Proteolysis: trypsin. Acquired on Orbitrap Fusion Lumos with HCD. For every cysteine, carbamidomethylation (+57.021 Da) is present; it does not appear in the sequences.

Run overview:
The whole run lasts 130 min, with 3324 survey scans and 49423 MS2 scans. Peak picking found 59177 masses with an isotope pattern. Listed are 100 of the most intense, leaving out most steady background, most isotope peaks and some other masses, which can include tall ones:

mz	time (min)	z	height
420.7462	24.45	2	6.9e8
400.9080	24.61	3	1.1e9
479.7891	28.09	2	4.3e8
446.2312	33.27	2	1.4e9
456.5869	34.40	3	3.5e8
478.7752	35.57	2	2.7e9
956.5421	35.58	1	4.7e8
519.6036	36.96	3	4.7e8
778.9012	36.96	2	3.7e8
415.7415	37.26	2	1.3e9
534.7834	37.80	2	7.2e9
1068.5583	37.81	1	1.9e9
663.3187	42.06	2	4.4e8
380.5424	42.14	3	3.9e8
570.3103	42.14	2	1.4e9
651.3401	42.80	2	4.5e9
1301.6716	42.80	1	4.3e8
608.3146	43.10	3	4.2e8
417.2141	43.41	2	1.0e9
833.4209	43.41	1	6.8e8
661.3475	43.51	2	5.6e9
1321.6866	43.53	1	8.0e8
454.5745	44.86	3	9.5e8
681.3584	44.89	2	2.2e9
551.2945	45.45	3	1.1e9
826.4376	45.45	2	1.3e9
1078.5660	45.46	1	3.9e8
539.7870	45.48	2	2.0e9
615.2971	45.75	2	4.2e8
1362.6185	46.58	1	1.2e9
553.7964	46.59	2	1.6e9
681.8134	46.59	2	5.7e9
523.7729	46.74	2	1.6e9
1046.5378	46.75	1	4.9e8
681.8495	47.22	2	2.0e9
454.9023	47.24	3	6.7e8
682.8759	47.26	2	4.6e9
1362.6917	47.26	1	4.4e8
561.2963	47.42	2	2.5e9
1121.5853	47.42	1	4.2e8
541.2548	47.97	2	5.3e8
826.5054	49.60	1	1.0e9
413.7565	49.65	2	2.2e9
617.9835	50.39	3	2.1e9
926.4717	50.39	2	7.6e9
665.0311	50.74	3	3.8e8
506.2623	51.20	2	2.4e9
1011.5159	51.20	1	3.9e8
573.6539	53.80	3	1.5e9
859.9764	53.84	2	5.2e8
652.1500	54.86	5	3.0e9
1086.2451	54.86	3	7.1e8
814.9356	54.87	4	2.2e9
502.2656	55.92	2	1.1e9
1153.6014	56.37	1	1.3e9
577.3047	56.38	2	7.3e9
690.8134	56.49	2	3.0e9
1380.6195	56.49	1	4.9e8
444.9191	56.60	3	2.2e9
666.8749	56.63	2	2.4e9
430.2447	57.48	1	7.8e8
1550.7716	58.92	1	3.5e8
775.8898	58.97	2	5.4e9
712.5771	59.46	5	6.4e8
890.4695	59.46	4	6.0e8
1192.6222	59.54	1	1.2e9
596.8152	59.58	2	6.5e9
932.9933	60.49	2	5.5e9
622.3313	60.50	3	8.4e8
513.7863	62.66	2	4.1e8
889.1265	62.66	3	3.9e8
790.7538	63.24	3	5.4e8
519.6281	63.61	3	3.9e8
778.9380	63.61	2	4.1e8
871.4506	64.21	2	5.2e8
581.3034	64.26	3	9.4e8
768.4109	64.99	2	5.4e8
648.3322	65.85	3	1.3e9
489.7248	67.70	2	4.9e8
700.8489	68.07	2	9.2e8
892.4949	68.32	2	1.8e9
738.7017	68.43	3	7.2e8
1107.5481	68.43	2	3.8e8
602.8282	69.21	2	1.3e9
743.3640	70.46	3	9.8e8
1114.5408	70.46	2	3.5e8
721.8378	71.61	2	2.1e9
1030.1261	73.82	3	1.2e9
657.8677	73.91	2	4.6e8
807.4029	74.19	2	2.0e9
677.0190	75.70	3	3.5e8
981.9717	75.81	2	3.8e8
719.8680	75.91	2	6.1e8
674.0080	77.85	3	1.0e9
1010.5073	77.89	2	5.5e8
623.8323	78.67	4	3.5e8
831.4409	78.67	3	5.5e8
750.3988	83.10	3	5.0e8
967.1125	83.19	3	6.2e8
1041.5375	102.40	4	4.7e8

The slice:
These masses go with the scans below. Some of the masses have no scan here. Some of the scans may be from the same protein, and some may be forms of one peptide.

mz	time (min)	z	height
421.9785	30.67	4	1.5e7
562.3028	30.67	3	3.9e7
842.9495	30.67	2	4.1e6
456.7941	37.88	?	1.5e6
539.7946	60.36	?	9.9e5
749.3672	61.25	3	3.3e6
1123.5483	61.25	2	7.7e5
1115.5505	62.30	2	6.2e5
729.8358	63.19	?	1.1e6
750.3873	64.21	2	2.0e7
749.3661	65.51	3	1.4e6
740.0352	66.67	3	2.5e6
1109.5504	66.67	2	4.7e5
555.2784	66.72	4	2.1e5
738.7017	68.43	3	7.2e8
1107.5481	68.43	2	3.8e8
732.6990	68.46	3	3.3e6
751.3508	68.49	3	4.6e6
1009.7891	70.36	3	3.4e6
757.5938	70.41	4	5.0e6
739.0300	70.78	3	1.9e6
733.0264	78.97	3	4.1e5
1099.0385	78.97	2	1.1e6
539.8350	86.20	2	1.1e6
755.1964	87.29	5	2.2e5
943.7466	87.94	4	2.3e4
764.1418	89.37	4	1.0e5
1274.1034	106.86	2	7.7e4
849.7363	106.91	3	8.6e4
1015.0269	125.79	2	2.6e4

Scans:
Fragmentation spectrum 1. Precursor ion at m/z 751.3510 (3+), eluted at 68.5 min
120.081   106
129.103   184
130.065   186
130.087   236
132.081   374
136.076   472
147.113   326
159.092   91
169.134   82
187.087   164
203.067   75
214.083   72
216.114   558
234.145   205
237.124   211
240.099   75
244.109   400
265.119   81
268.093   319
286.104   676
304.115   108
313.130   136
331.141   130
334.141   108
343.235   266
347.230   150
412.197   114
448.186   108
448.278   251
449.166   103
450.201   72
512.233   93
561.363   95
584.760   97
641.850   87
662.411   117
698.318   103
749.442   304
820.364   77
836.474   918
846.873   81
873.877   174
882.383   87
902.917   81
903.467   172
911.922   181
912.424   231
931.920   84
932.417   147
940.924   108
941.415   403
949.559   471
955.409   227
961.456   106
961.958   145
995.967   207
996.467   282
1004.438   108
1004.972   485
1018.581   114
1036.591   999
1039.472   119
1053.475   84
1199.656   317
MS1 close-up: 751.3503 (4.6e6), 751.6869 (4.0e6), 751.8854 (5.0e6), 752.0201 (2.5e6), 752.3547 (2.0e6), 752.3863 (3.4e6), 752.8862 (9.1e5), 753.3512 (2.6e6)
Identified fragments:
ion	m/z
y1	147.113
y3	343.235
y8	941.415
y11 2+	698.318
y15 2+	911.922
y16 2+	961.456
y17 2+	1004.972
b2	244.109
b3	331.141
b15 2+	873.877
b16 2+	955.409
b18 2+	1053.475
y1-H2O	129.103
y1-NH3	130.087
y14-NH3 2+	846.873
y15-H2O 2+	902.917
y17-H2O 2+	995.967
y17-NH3 2+	996.467
b3-H2O	313.130
b4-H2O	412.197
a2	216.114
immonium Y	136.076
immonium W	159.092
y15 2+ 13C	912.424
y16 2+ 13C	961.958
Peptide call: GWSVLQADKYYPNEGYPVK, carrying a calcium ion in place of two protons (+37.947 Da) at an undetermined site, 0.40

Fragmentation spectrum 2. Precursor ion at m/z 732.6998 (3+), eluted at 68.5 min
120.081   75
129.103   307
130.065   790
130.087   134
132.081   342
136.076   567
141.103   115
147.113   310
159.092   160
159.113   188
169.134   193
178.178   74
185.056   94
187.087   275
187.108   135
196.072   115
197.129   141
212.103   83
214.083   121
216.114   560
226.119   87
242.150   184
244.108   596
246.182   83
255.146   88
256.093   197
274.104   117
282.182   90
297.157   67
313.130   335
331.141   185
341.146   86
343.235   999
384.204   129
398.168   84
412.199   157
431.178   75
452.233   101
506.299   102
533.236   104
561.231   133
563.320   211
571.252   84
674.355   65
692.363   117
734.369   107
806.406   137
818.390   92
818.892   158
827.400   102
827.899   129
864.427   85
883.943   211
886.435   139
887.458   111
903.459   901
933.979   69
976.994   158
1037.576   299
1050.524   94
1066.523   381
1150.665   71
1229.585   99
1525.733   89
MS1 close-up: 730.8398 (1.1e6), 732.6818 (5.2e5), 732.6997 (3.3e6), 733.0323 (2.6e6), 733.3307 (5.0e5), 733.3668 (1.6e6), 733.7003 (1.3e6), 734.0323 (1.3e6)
Identified fragments:
ion	m/z
y1	147.113
y2	246.182
y3	343.235
y4	506.299
y5	563.320
y6	692.363
y7	806.406
y8	903.459
y8 2+	452.233
y9	1066.523
y10	1229.585
y13	1525.733
y14 2+	827.400
y15 2+	883.943
y17 2+	976.994
b2	244.108
b3	331.141
y1-H2O	129.103
y1-NH3	130.087
y6-H2O	674.355
y8-NH3	886.435
y14-H2O 2+	818.390
y14-NH3 2+	818.892
b3-H2O	313.130
b4-H2O	412.199
a2	216.114
internal-SV-CO	159.113
internal-PV-CO	169.134
internal-SV	187.108
internal-PV	197.129
internal-PN	212.103
internal-D[Dehydrated]K	226.119
internal-LQ	242.150
internal-AD[Dehydrated]K	297.157
internal-PNE	341.146
internal-PNEG	398.168
internal-PNEGY	561.231
immonium Y	136.076
immonium W	159.092
y14 2+ 13C	827.899
Peptide call: GWSVLQAD[Dehydrated]KYYPNEGYPVK, 0.85

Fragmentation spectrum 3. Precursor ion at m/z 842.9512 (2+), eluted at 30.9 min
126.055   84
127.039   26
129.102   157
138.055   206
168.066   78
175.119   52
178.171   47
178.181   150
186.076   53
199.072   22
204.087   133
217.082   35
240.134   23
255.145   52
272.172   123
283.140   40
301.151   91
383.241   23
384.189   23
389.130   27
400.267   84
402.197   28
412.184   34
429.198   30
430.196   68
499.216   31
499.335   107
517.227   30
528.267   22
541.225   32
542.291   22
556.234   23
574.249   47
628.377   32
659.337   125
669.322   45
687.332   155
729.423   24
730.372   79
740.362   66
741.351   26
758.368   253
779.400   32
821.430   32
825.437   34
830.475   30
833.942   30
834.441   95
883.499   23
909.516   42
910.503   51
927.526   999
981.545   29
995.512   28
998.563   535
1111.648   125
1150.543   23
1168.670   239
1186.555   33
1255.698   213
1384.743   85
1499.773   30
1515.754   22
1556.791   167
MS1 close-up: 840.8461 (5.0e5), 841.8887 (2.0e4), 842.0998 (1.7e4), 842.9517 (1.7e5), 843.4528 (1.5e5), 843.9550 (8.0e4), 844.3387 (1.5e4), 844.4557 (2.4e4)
Identified fragments:
ion	m/z
y1	175.119
y2	272.172
y3	400.267
y4	499.335
y5	628.377
y6	729.423
y7	830.475
y8	927.526
y9	998.563
y10	1111.648
y11	1168.670
y12	1255.698
y13	1384.743
y14	1499.773
y15	1556.791
b3	301.151
b4	430.196
b5	517.227
b6	574.249
b7	687.332
b8	758.368
b12	1186.555
y2-NH3	255.145
y3-NH3	383.241
y8-H2O	909.516
y8-NH3	910.503
y9-NH3	981.545
b3-H2O	283.140
b4-H2O	412.184
b5-H2O	499.216
b6-H2O	556.234
b7-H2O	669.322
b8-H2O	740.362
a4	402.197
a7	659.337
a8	730.372
precursor-H2O 2+	833.942
precursor-NH3 2+	834.441
internal-ES-H2O	199.072
internal-ES	217.082
internal-GDES	389.130
internal-PTTE	429.198
internal-PTTEV	528.267
Peptide call: KGDESGLAPTTEVKPR, 0.99

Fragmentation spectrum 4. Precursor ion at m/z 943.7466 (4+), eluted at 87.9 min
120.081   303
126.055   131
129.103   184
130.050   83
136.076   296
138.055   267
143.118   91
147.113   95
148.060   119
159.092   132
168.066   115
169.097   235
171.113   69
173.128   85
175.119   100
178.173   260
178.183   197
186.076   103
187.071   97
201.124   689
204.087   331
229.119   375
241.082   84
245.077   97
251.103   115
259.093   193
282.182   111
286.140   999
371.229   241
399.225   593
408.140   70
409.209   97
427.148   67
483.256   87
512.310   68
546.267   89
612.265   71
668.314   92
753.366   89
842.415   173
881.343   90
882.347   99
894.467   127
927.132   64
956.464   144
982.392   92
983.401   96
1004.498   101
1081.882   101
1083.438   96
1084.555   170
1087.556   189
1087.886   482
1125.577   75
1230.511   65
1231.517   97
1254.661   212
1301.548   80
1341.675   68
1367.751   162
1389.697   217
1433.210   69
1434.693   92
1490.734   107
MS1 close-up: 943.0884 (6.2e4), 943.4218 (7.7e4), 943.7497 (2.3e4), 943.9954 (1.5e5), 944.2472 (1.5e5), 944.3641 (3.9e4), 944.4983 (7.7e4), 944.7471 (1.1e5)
Identified fragments:
ion	m/z
y1	147.113
y3	409.209
y4	546.267
y7	842.415
y8	956.464
y9	1084.555
y11	1254.661
y12	1367.751
y25 2+	1389.697
y26 2+	1433.210
y30 3+	1087.556
b2	229.119
b3	286.140
b4	399.225
b5	512.310
y1-H2O	129.103
a2	201.124
a4	371.229
internal-IG-CO	143.118
internal-PA	169.097
internal-IG	171.113
internal-DA	187.071
internal-IPA	282.182
internal-PAINS	483.256
immonium F	120.081
y30 3+ 13C	1087.886
Peptide call: DIGLIPAINSPGHMDAMLVAMEKLGIKNPQAHFDK, 0.90

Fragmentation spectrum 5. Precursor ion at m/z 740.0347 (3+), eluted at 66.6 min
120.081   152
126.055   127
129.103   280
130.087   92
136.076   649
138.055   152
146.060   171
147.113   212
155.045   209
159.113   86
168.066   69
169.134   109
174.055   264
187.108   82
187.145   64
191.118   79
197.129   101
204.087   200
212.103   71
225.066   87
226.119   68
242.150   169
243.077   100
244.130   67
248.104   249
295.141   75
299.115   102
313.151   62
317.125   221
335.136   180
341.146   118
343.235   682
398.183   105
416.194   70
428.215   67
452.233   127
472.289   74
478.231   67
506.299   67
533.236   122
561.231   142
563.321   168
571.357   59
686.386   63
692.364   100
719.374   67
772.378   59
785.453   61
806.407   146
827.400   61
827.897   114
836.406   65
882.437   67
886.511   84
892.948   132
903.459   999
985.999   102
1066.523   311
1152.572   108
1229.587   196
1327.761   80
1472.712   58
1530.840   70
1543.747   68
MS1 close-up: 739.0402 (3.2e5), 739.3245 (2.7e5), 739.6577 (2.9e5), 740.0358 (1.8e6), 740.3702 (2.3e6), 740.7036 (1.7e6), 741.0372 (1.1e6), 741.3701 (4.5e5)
Compared with scan 2, the neutral mass is about 22.00 Da heavier. Recurring here: that scan's y4, y5, y6, y7, y8, y8 2+, y9 and y10.
Identified fragments:
ion	m/z
y1	147.113
y3	343.235
y4	506.299
y5	563.321
y6	692.364
y7	806.407
y8	903.459
y8 2+	452.233
y9	1066.523
y10	1229.587
y12	1472.712
y13	1543.747
y13 2+	772.378
y14 2+	836.406
y15 2+	892.948
y17 2+	985.999
b2	248.104
b3	335.136
b10	1152.572
y1-H2O	129.103
y1-NH3	130.087
y14-H2O 2+	827.400
y14-NH3 2+	827.897
b3-H2O	317.125
b4-H2O	416.194
internal-SV-CO	159.113
internal-PV-CO	169.134
internal-SV	187.108
internal-PV	197.129
internal-PN	212.103
internal-LQ	242.150
internal-DK	244.130
internal-PNE	341.146
internal-LQAD	428.215
internal-ADKY	478.231
internal-PNEGY	561.231
immonium Y	136.076
Peptide call: GW[Trp->Kynurenin]SVLQADKYYPNEGYPVK, 0.90

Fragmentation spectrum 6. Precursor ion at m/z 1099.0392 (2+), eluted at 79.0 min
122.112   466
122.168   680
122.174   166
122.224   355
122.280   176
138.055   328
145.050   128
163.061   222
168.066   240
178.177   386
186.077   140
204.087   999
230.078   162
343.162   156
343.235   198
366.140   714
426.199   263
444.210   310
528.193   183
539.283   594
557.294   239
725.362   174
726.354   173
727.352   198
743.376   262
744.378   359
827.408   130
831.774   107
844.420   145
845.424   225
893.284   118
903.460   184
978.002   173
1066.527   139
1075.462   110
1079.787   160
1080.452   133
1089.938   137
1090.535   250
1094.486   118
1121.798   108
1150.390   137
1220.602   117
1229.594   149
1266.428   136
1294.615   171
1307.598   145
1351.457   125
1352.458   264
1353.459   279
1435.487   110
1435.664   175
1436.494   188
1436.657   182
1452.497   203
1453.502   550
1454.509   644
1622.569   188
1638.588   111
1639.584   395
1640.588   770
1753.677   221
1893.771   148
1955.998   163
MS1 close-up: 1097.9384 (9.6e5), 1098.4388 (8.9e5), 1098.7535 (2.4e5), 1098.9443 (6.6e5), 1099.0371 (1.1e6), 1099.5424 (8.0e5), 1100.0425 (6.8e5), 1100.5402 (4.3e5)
Identified fragments:
ion	m/z
y3	343.235
y8	903.460
y9	1066.527
y10	1229.594
b7	725.362
b11	1294.615
precursor-NH3 2+	1090.535
Peptide call: GWSVLQ[Ammonia-loss]ADKYYPNEGYPVK, 0.25

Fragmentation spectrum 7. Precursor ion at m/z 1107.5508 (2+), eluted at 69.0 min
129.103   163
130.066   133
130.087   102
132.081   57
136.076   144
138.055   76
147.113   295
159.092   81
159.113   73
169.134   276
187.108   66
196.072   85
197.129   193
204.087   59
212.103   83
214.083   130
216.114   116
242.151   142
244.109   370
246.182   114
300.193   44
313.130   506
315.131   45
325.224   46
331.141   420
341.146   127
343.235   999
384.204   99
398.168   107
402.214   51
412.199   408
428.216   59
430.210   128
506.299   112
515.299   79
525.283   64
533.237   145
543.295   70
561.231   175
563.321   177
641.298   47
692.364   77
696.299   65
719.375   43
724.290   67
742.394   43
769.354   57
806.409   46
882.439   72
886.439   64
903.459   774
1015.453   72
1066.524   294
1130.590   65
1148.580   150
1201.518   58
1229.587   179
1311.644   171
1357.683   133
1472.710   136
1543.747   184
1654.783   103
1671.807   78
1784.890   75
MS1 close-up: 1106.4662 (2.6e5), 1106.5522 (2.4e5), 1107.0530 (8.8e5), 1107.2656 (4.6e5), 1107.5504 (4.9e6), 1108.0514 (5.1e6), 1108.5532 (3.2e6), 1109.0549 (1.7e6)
Relative to scan 5, the neutral mass is about 4.00 Da lighter. The peaks in common include scan 5's y5, y6, y7, y8, y9, y10, y12 and y13. Shifted by that mass: scan 5's b2 to 244.109, b3 to 331.141, b10 to 1148.580.
Identified fragments:
ion	m/z
y1	147.113
y2	246.182
y3	343.235
y4	506.299
y5	563.321
y6	692.364
y7	806.409
y8	903.459
y9	1066.524
y10	1229.587
y11	1357.683
y12	1472.710
y13	1543.747
y14	1671.807
y15	1784.890
b2	244.109
b3	331.141
b4	430.210
b5	543.295
b7	742.394
b10	1148.580
b11	1311.644
y1-H2O	129.103
y1-NH3	130.087
y3-H2O	325.224
y8-NH3	886.439
y14-NH3	1654.783
b3-H2O	313.130
b4-H2O	412.199
b5-H2O	525.283
a2	216.114
a4	402.214
a5	515.299
internal-SV-CO	159.113
internal-PV-CO	169.134
internal-SV	187.108
internal-PV	197.129
internal-PN	212.103
internal-LQ	242.151
internal-SVL	300.193
internal-QAD	315.131
internal-PNE	341.146
internal-PNEG	398.168
internal-LQAD	428.216
internal-PNEGY	561.231
immonium Y	136.076
immonium W	159.092
Peptide call: GWSVLQADKYYPNEGYPVK, 0.99

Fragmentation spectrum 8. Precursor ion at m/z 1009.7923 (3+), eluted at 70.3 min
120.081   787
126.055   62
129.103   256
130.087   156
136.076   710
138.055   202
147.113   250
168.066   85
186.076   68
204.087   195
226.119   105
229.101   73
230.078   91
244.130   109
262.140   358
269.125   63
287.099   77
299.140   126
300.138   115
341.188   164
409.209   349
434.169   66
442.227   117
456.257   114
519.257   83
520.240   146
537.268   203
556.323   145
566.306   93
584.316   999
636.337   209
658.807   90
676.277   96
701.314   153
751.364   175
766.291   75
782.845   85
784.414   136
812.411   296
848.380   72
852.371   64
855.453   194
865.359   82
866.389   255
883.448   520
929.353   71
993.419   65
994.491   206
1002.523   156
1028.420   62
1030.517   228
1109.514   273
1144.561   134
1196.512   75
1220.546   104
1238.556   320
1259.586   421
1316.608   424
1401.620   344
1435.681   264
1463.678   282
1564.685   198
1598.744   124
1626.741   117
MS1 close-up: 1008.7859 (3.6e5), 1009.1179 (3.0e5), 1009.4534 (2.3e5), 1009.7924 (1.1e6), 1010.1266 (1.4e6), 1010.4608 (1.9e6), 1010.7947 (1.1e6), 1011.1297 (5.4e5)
Identified fragments:
ion	m/z
y1	147.113
y2	262.140
y3	409.209
y4	537.268
y5	636.337
y6	751.364
y7	866.389
y8	994.491
y9	1109.514
y10	1238.556
y11	1401.620
y11 2+	701.314
y12	1564.685
y12 2+	782.845
b4	456.257
b5	584.316
b6 2+	341.188
b7	812.411
b8	883.448
b8 2+	442.227
b9	1030.517
b10	1144.561
b11	1259.586
b12	1316.608
b12 2+	658.807
b13	1463.678
b14	1626.741
b20 2+	1196.512
y1-H2O	129.103
y1-NH3	130.087
y2-H2O	244.130
y4-H2O	519.257
y4-NH3	520.240
y7-H2O	848.380
y10-H2O	1220.546
b2-NH3	269.125
b5-H2O	566.306
a5	556.323
a7	784.414
a8	855.453
a9	1002.523
a13	1435.681
a14	1598.744
internal-QP	226.119
internal-PM	229.101
internal-ND	230.078
internal-NDG	287.099
internal-PMA	300.138
internal-FNDG	434.169
internal-PMAFND	676.277
immonium F	120.081
immonium Y	136.076
Peptide call: ERGLQPMAFNDGFYYEDKDDVQFDK, 0.99

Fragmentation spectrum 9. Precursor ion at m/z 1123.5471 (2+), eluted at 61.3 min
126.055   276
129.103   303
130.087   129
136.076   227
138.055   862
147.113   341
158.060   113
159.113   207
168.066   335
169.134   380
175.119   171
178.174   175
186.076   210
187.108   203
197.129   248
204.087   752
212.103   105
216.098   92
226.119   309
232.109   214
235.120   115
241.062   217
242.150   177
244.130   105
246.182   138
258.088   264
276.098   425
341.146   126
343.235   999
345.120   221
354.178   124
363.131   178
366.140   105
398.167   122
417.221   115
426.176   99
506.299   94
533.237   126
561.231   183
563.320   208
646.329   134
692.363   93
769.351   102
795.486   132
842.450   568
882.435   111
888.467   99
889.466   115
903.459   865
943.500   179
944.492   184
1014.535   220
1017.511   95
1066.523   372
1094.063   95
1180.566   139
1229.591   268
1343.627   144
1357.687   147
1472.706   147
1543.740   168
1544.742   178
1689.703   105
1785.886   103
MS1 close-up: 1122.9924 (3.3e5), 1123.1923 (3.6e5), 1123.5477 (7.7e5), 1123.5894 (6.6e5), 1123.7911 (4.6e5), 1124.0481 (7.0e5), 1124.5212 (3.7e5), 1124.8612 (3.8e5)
Relative to scan 7, the neutral mass is about 31.99 Da heavier. Recurring here: scan 7's y5, y6, y8, y9, y10, y11, y12 and y13. Moved by the same mass: that scan's b2 to 276.098, b3 to 363.131, b10 to 1180.566, b11 to 1343.627.
Identified fragments:
ion	m/z
y1	147.113
y2	246.182
y3	343.235
y4	506.299
y5	563.320
y6	692.363
y8	903.459
y9	1066.523
y10	1229.591
y11	1357.687
y12	1472.706
y13	1543.740
b2	276.098
b3	363.131
b9	1017.511
b10	1180.566
b11	1343.627
y1-H2O	129.103
y1-NH3	130.087
b2-H2O	258.088
b3-H2O	345.120
b13-NH3 2+	769.351
internal-PNE	341.146
internal-PNEG	398.167
internal-PNEGY	561.231
immonium Y	136.076
y13 13C	1544.742
Peptide call: GW[Dioxidation]SVLQADKYYPNEGYPVK, 0.90

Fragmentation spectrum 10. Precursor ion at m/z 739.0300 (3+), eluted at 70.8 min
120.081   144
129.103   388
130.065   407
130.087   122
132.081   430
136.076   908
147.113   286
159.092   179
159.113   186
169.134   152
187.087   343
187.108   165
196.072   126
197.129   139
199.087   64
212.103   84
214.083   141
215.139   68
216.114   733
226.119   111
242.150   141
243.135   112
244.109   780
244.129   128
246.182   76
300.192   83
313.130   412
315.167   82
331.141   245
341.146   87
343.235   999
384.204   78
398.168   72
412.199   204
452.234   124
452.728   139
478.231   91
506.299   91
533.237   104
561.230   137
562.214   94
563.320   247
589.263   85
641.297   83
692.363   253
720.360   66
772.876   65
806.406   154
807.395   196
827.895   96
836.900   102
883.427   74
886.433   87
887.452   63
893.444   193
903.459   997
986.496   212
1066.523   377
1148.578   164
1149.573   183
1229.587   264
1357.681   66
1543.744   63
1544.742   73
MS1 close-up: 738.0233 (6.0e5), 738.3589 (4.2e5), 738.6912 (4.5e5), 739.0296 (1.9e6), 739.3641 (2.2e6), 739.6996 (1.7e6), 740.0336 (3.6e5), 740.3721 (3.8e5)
Compared with scan 7, the neutral mass is about 0.98 Da heavier. Recurring here: that scan's y5, y6, y7, y8, y9, y10, y11 and y13.
Identified fragments:
ion	m/z
y1	147.113
y2	246.182
y3	343.235
y4	506.299
y5	563.320
y6	692.363
y7	806.406
y8	903.459
y8 2+	452.234
y9	1066.523
y10	1229.587
y11	1357.681
y13	1543.744
y14 2+	836.900
y15 2+	893.444
b2	244.109
b3	331.141
b9	986.496
y1-H2O	129.103
y1-NH3	130.087
y8-NH3	886.433
y14-H2O 2+	827.895
b3-H2O	313.130
b4-H2O	412.199
a2	216.114
internal-SV-CO	159.113
internal-PV-CO	169.134
internal-SV	187.108
internal-PV	197.129
internal-PN	212.103
internal-LQ[Deamidated]-CO	215.139
internal-LQ[Deamidated]	243.135
internal-DK	244.129
internal-SVL	300.192
internal-ADK	315.167
internal-PNE	341.146
internal-PNEG	398.168
internal-ADKY	478.231
internal-PNEGY	561.230
immonium Y	136.076
immonium W	159.092
y13 13C	1544.742
Peptide call: GWSVLQ[Deamidated]ADKYYPNEGYPVK, 0.90

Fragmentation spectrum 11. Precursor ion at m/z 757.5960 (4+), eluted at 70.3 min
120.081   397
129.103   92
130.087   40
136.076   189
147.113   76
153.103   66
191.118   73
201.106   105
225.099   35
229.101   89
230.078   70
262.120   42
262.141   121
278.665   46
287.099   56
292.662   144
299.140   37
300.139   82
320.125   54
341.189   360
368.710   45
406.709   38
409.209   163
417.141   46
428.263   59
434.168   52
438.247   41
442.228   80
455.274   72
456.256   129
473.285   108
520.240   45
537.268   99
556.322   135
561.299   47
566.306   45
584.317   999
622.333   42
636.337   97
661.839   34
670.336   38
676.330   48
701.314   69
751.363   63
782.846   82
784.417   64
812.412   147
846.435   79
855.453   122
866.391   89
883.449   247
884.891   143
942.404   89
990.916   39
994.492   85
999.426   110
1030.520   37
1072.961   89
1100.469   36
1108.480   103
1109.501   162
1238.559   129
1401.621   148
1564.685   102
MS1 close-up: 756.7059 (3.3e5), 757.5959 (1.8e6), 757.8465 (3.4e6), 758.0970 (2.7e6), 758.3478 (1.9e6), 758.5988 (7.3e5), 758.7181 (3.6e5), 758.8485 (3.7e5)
Same neutral mass as scan 8, at another charge and at about the same time. Shared peaks include scan 8's y6, y7, y8, y10, y11, y11 2+, y12 and y12 2+.
Identified fragments:
ion	m/z
y1	147.113
y2	262.141
y3	409.209
y4	537.268
y5	636.337
y6	751.363
y7	866.391
y8	994.492
y10	1238.559
y11	1401.621
y11 2+	701.314
y12	1564.685
y12 2+	782.846
y14 2+	884.891
y15 2+	942.404
y16 2+	999.426
y17 2+	1072.961
y18 2+	1108.480
b4	456.256
b5	584.317
b5 2+	292.662
b6 2+	341.189
b7	812.412
b7 2+	406.709
b8	883.449
b8 2+	442.228
b9	1030.520
y1-H2O	129.103
y1-NH3	130.087
y4-NH3	520.240
y16-NH3 2+	990.916
b4-H2O	438.247
b5-H2O	566.306
a4	428.263
a5	556.322
a7	784.417
a8	855.453
internal-PM-CO	201.106
internal-PM	229.101
internal-ND	230.078
internal-FN	262.120
internal-NDG	287.099
internal-PMA	300.139
internal-DGF	320.125
internal-FNDG	434.168
internal-RGLQ	455.274
immonium F	120.081
immonium Y	136.076
Peptide call: ERGLQPMAFNDGFYYEDKDDVQFDK, 0.99

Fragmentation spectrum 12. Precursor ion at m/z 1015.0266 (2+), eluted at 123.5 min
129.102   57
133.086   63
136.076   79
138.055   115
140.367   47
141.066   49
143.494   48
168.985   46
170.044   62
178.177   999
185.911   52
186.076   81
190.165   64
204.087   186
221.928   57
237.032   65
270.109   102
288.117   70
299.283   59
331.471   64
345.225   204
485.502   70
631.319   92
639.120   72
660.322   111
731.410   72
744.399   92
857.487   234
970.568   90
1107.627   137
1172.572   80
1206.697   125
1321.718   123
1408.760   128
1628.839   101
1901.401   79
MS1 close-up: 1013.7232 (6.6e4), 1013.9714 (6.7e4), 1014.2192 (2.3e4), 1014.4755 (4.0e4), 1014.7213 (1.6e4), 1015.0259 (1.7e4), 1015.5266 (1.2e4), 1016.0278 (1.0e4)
Identified fragments:
ion	m/z
y3	345.225
y6	631.319
y7	744.399
y8	857.487
y9	970.568
y10	1107.627
y11	1206.697
y12	1321.718
y13	1408.760
y15	1628.839
b3	288.117
b11	1172.572
b2-H2O	141.066
b3-H2O	270.109
immonium Y	136.076
Peptide call: ASELGYSDVHLLLGNDGLR, 0.99

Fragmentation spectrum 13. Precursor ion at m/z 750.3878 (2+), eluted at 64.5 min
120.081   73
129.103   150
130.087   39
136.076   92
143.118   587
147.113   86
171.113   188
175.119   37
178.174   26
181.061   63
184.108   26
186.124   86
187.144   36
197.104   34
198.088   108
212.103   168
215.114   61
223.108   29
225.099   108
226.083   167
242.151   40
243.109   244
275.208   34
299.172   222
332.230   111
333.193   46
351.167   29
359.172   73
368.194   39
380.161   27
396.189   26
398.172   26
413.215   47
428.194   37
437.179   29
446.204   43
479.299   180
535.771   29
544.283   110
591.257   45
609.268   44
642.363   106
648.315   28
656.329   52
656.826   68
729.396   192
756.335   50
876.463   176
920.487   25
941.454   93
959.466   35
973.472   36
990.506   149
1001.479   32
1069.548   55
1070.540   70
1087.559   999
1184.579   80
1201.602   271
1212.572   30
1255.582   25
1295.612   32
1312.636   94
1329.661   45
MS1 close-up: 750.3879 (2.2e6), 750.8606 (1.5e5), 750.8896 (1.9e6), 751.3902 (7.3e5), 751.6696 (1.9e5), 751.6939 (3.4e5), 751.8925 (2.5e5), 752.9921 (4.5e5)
Identified fragments:
ion	m/z
y1	147.113
y2	275.208
y3	332.230
y4	479.299
y5	642.363
y6	729.396
y7	876.463
y8	990.506
y9	1087.559
y9 2+	544.283
y10	1201.602
y11	1329.661
b2	171.113
b3	299.172
b4	413.215
y1-H2O	129.103
y1-NH3	130.087
y8-NH3	973.472
y9-H2O	1069.548
y9-NH3	1070.540
y9-NH3 2+	535.771
y10-NH3	1184.579
y11-NH3	1312.636
y11-H2O 2+	656.329
y11-NH3 2+	656.826
b4-NH3	396.189
a2	143.118
internal-NP-CO	184.108
internal-GK	186.124
internal-NP	212.103
internal-QN-CO	215.114
internal-IQ	242.151
internal-QN	243.109
internal-FGK	333.193
internal-PNF	359.172
internal-FSY-H2O	380.161
internal-FSY	398.172
internal-PNFS	446.204
internal-PNFSY	609.268
internal-PNFSYF	756.335
immonium F	120.081
immonium Y	136.076
Peptide call: GIQNPNFSYFGKK, 0.99

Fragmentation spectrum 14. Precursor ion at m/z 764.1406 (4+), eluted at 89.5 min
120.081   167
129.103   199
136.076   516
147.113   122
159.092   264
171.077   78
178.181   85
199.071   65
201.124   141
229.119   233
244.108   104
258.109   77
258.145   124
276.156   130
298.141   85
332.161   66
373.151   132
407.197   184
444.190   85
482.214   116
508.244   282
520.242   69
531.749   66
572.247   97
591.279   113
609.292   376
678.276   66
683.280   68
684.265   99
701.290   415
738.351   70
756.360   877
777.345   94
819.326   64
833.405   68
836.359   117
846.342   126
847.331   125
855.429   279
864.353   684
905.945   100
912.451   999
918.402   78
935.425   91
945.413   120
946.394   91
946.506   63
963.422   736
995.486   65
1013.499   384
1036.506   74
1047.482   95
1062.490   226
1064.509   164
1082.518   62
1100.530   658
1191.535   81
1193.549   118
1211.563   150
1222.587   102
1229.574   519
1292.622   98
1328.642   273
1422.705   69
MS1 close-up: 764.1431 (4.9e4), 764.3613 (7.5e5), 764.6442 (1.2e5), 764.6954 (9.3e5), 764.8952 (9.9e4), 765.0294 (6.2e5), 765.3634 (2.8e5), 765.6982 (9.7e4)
Identified fragments:
ion	m/z
y1	147.113
y9	1036.506
y10	1222.587
y12	1422.705
y16 2+	905.945
y23 3+	855.429
b7	833.405
y1-H2O	129.103
immonium Y	136.076
immonium W	159.092
Peptide call: TKYPEVDLPTVGSMLSIWADRPSAEYK, 0.80 or TKYPEVDLPTVGSMLSIWADRPSAYEK, 0.10
These differ by one swap of neighbours.

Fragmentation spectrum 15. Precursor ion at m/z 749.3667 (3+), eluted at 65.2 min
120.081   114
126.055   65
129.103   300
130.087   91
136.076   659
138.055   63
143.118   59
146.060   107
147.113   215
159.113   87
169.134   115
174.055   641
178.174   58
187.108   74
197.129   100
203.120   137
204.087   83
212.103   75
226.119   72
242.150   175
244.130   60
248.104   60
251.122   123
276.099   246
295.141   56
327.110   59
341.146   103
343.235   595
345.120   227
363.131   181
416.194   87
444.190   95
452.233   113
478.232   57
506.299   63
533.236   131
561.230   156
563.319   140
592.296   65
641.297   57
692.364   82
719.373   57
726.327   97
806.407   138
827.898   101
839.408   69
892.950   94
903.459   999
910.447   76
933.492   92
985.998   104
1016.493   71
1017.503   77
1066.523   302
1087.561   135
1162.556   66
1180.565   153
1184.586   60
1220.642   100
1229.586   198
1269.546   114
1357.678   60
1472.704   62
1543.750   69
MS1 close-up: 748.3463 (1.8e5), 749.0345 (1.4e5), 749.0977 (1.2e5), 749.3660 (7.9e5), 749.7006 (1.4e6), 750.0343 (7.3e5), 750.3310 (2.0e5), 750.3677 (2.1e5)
The same neutral mass as scan 9, at another charge, but 4 min later. Shared peaks include scan 9's y5, y6, y8, y9, y10, y11, y12 and y13.
Identified fragments:
ion	m/z
y1	147.113
y3	343.235
y4	506.299
y5	563.319
y6	692.364
y7	806.407
y8	903.459
y8 2+	452.233
y9	1066.523
y10	1229.586
y11	1357.678
y12	1472.704
y13	1543.750
y15 2+	892.950
y17 2+	985.998
b2	276.099
b3	363.131
b9	1017.503
b10	1180.565
y1-H2O	129.103
y1-NH3	130.087
y14-NH3 2+	827.898
b3-H2O	345.120
b4-H2O	444.190
b10-H2O	1162.556
a2	248.104
internal-SV-CO	159.113
internal-PV-CO	169.134
internal-SV	187.108
internal-PV	197.129
internal-PN	212.103
internal-LQ	242.150
internal-DK	244.130
internal-PNE	341.146
internal-ADKY	478.232
internal-PNEGY	561.230
immonium Y	136.076
Peptide call: GW[Dioxidation]SVLQADKYYPNEGYPVK, 0.90

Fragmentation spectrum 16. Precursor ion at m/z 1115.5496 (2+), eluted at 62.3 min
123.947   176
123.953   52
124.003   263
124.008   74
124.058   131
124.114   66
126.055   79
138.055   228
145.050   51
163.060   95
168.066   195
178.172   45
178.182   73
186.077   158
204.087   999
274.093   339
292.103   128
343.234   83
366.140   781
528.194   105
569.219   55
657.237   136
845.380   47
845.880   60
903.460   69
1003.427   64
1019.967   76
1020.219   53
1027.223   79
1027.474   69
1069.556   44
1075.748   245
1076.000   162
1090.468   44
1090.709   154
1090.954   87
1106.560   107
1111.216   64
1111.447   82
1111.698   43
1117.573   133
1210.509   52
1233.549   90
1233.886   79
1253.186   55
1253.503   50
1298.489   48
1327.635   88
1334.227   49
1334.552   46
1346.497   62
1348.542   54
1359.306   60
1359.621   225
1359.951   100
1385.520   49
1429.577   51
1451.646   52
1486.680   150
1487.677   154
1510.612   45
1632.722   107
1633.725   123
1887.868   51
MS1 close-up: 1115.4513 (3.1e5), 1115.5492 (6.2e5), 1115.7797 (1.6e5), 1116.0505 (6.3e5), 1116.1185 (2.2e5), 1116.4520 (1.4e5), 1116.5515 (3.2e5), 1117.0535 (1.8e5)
Identified fragments: no ion series assigned
Peptide call: not identified

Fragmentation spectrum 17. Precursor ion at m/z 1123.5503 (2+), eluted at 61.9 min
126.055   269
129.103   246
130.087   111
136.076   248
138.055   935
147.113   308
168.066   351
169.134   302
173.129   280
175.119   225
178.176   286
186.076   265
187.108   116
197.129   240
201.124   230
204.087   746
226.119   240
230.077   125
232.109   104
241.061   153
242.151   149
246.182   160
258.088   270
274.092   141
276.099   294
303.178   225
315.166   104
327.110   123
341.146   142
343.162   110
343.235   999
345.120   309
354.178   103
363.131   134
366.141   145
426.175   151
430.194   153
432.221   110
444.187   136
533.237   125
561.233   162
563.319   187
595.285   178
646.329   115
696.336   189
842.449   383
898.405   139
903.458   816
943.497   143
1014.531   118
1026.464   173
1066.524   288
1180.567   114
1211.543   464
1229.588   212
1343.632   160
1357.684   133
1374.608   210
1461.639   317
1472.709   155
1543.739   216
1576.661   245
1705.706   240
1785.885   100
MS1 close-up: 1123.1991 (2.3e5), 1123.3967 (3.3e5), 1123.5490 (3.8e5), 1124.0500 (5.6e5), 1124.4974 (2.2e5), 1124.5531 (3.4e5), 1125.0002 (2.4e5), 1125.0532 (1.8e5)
Same precursor as scan 9. Recurring here: that scan's y3, y5, y8, y9, y10, y11, y12 and y13.
Identified fragments:
ion	m/z
y1	147.113
y2	246.182
y3	343.235
y5	563.319
y8	903.458
y9	1066.524
y10	1229.588
y11	1357.684
y12	1472.709
y13	1543.739
b2	276.099
b3	363.131
b10	1180.567
b11	1343.632
y1-H2O	129.103
y1-NH3	130.087
b2-H2O	258.088
b3-H2O	345.120
b4-H2O	444.187
internal-ADK	315.166
internal-PNE	341.146
internal-PNEGY	561.233
immonium Y	136.076
Peptide call: GW[Dioxidation]SVLQADKYYPNEGYPVK, 0.90

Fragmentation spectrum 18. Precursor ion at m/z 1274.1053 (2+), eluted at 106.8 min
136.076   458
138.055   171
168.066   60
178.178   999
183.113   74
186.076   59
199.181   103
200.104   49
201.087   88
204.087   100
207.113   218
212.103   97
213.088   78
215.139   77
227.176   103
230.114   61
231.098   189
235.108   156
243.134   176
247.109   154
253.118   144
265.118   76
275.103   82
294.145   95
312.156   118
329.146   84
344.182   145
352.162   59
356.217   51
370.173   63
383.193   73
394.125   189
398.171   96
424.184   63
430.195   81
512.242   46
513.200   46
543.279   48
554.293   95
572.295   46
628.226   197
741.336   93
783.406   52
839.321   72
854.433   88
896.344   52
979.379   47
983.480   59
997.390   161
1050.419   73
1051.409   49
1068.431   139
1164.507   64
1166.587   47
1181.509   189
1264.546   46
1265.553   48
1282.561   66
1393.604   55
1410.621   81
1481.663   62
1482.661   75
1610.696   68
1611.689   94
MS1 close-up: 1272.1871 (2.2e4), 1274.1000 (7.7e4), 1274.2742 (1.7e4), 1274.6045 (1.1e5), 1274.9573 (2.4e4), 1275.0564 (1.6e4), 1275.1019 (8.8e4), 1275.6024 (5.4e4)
Identified fragments:
ion	m/z
y2	253.118
b2	235.108
b3	398.171
b4	513.200
b5	628.226
b7	839.321
b8	896.344
b9	997.390
b10	1068.431
b11	1181.509
b12	1282.561
b13	1410.621
b14	1481.663
b15	1610.696
b9-H2O	979.379
b10-H2O	1050.419
b10-NH3	1051.409
b12-H2O	1264.546
b13-NH3	1393.604
a2	207.113
a3	370.173
internal-GTA-H2O	212.103
internal-GTA	230.114
internal-QAE	329.146
internal-TEL	344.182
internal-ELI	356.217
internal-YDD	394.125
internal-TQAE	430.195
internal-PNGTAL	554.293
immonium Y	136.076
b12-H2O 13C	1265.553
b14 13C	1482.661
b15 13C	1611.689
Peptide call: AYYDDPNGTALTQAEVTELIEYA, 0.99

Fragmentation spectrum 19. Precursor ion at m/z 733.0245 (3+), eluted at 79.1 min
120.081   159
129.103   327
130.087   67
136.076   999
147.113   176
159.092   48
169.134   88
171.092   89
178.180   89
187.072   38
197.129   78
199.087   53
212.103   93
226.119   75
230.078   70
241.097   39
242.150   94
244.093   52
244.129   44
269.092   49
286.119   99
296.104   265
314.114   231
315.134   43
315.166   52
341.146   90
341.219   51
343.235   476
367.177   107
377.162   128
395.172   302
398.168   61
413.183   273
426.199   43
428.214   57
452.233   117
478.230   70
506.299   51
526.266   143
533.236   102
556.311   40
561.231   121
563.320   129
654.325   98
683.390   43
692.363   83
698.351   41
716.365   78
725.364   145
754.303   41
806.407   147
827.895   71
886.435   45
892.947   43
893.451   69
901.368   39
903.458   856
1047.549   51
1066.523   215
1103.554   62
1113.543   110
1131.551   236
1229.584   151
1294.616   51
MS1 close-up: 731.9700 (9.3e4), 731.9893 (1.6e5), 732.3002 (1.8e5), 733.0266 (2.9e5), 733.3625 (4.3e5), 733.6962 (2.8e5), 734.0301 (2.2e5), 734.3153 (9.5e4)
Identified fragments: no ion series assigned
Peptide call: no reliable match

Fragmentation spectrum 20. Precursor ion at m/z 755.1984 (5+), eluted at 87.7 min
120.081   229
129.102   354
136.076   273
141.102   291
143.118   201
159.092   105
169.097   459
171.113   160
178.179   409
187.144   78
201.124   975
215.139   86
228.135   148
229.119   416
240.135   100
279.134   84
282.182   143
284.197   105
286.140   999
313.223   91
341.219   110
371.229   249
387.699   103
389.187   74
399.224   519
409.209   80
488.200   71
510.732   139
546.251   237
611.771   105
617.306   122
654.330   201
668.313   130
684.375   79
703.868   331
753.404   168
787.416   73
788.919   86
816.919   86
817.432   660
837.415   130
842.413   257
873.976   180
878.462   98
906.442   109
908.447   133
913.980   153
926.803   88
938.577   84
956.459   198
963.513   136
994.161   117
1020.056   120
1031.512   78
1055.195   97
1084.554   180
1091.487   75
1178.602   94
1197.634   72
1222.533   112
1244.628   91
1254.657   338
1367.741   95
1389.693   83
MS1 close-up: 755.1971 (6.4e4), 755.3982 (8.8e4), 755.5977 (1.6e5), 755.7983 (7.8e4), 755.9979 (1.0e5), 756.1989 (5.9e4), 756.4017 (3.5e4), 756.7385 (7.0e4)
The same neutral mass as scan 4, at another charge and at about the same time. Recurring here: that scan's b4, y3, y7, y8, y9, y11, y12 and y25 2+.
Identified fragments:
ion	m/z
y3	409.209
y5	617.306
y7	842.413
y8	956.459
y9	1084.554
y10	1197.634
y11	1254.657
y12	1367.741
y12 2+	684.375
y15 2+	878.462
y16 2+	913.980
y17 2+	963.513
y18 2+	1020.056
y21 2+	1178.602
y25 2+	1389.693
y25 3+	926.803
y28 3+	1031.512
y29 3+	1055.195
b2	229.119
b3	286.140
b4	399.224
y1-H2O	129.102
a2	201.124
a4	371.229
internal-PA-CO	141.102
internal-IG-CO	143.118
internal-PA	169.097
internal-IG	171.113
internal-IN	228.135
internal-IPA	282.182
internal-IGL	284.197
internal-MEK	389.187
immonium F	120.081
Peptide call: DIGLIPAINSPGHMDAMLVAMEKLGIKNPQAHFDK, 0.99

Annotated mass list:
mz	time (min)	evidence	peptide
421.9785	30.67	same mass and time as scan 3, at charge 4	KGDESGLAPTTEVKPR
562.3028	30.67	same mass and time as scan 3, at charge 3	KGDESGLAPTTEVKPR
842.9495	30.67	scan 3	KGDESGLAPTTEVKPR
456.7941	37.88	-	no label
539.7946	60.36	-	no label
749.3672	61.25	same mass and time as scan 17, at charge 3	GW[Dioxidation]SVLQADKYYPNEGYPVK
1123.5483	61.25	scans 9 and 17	GW[Dioxidation]SVLQADKYYPNEGYPVK
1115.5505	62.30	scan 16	no label
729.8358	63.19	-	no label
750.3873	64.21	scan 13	GIQNPNFSYFGKK
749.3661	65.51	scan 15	GW[Dioxidation]SVLQADKYYPNEGYPVK
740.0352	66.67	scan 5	GW[Trp->Kynurenin]SVLQADKYYPNEGYPVK
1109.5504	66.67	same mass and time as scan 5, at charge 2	GW[Trp->Kynurenin]SVLQADKYYPNEGYPVK
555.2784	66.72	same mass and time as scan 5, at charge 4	GW[Trp->Kynurenin]SVLQADKYYPNEGYPVK
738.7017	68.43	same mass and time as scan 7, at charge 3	GWSVLQADKYYPNEGYPVK
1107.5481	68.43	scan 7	GWSVLQADKYYPNEGYPVK
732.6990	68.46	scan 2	GWSVLQAD[Dehydrated]KYYPNEGYPVK
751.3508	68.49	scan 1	GWSVLQADKYYPNEGYPVK plus a calcium ion in place of two protons (+37.947 Da), site not determined (only a guess)
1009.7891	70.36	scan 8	ERGLQPMAFNDGFYYEDKDDVQFDK
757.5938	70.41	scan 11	ERGLQPMAFNDGFYYEDKDDVQFDK
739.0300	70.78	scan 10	GWSVLQ[Deamidated]ADKYYPNEGYPVK
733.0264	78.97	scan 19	no label
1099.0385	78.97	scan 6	GWSVLQ[Ammonia-loss]ADKYYPNEGYPVK (only a guess)
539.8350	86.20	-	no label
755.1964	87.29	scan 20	DIGLIPAINSPGHMDAMLVAMEKLGIKNPQAHFDK
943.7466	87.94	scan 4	DIGLIPAINSPGHMDAMLVAMEKLGIKNPQAHFDK
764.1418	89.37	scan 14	TKYPEVDLPTVGSMLSIWADRPSAEYK (uncertain)
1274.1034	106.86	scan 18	AYYDDPNGTALTQAEVTELIEYA
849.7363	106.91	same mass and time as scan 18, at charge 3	AYYDDPNGTALTQAEVTELIEYA
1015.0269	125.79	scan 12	ASELGYSDVHLLLGNDGLR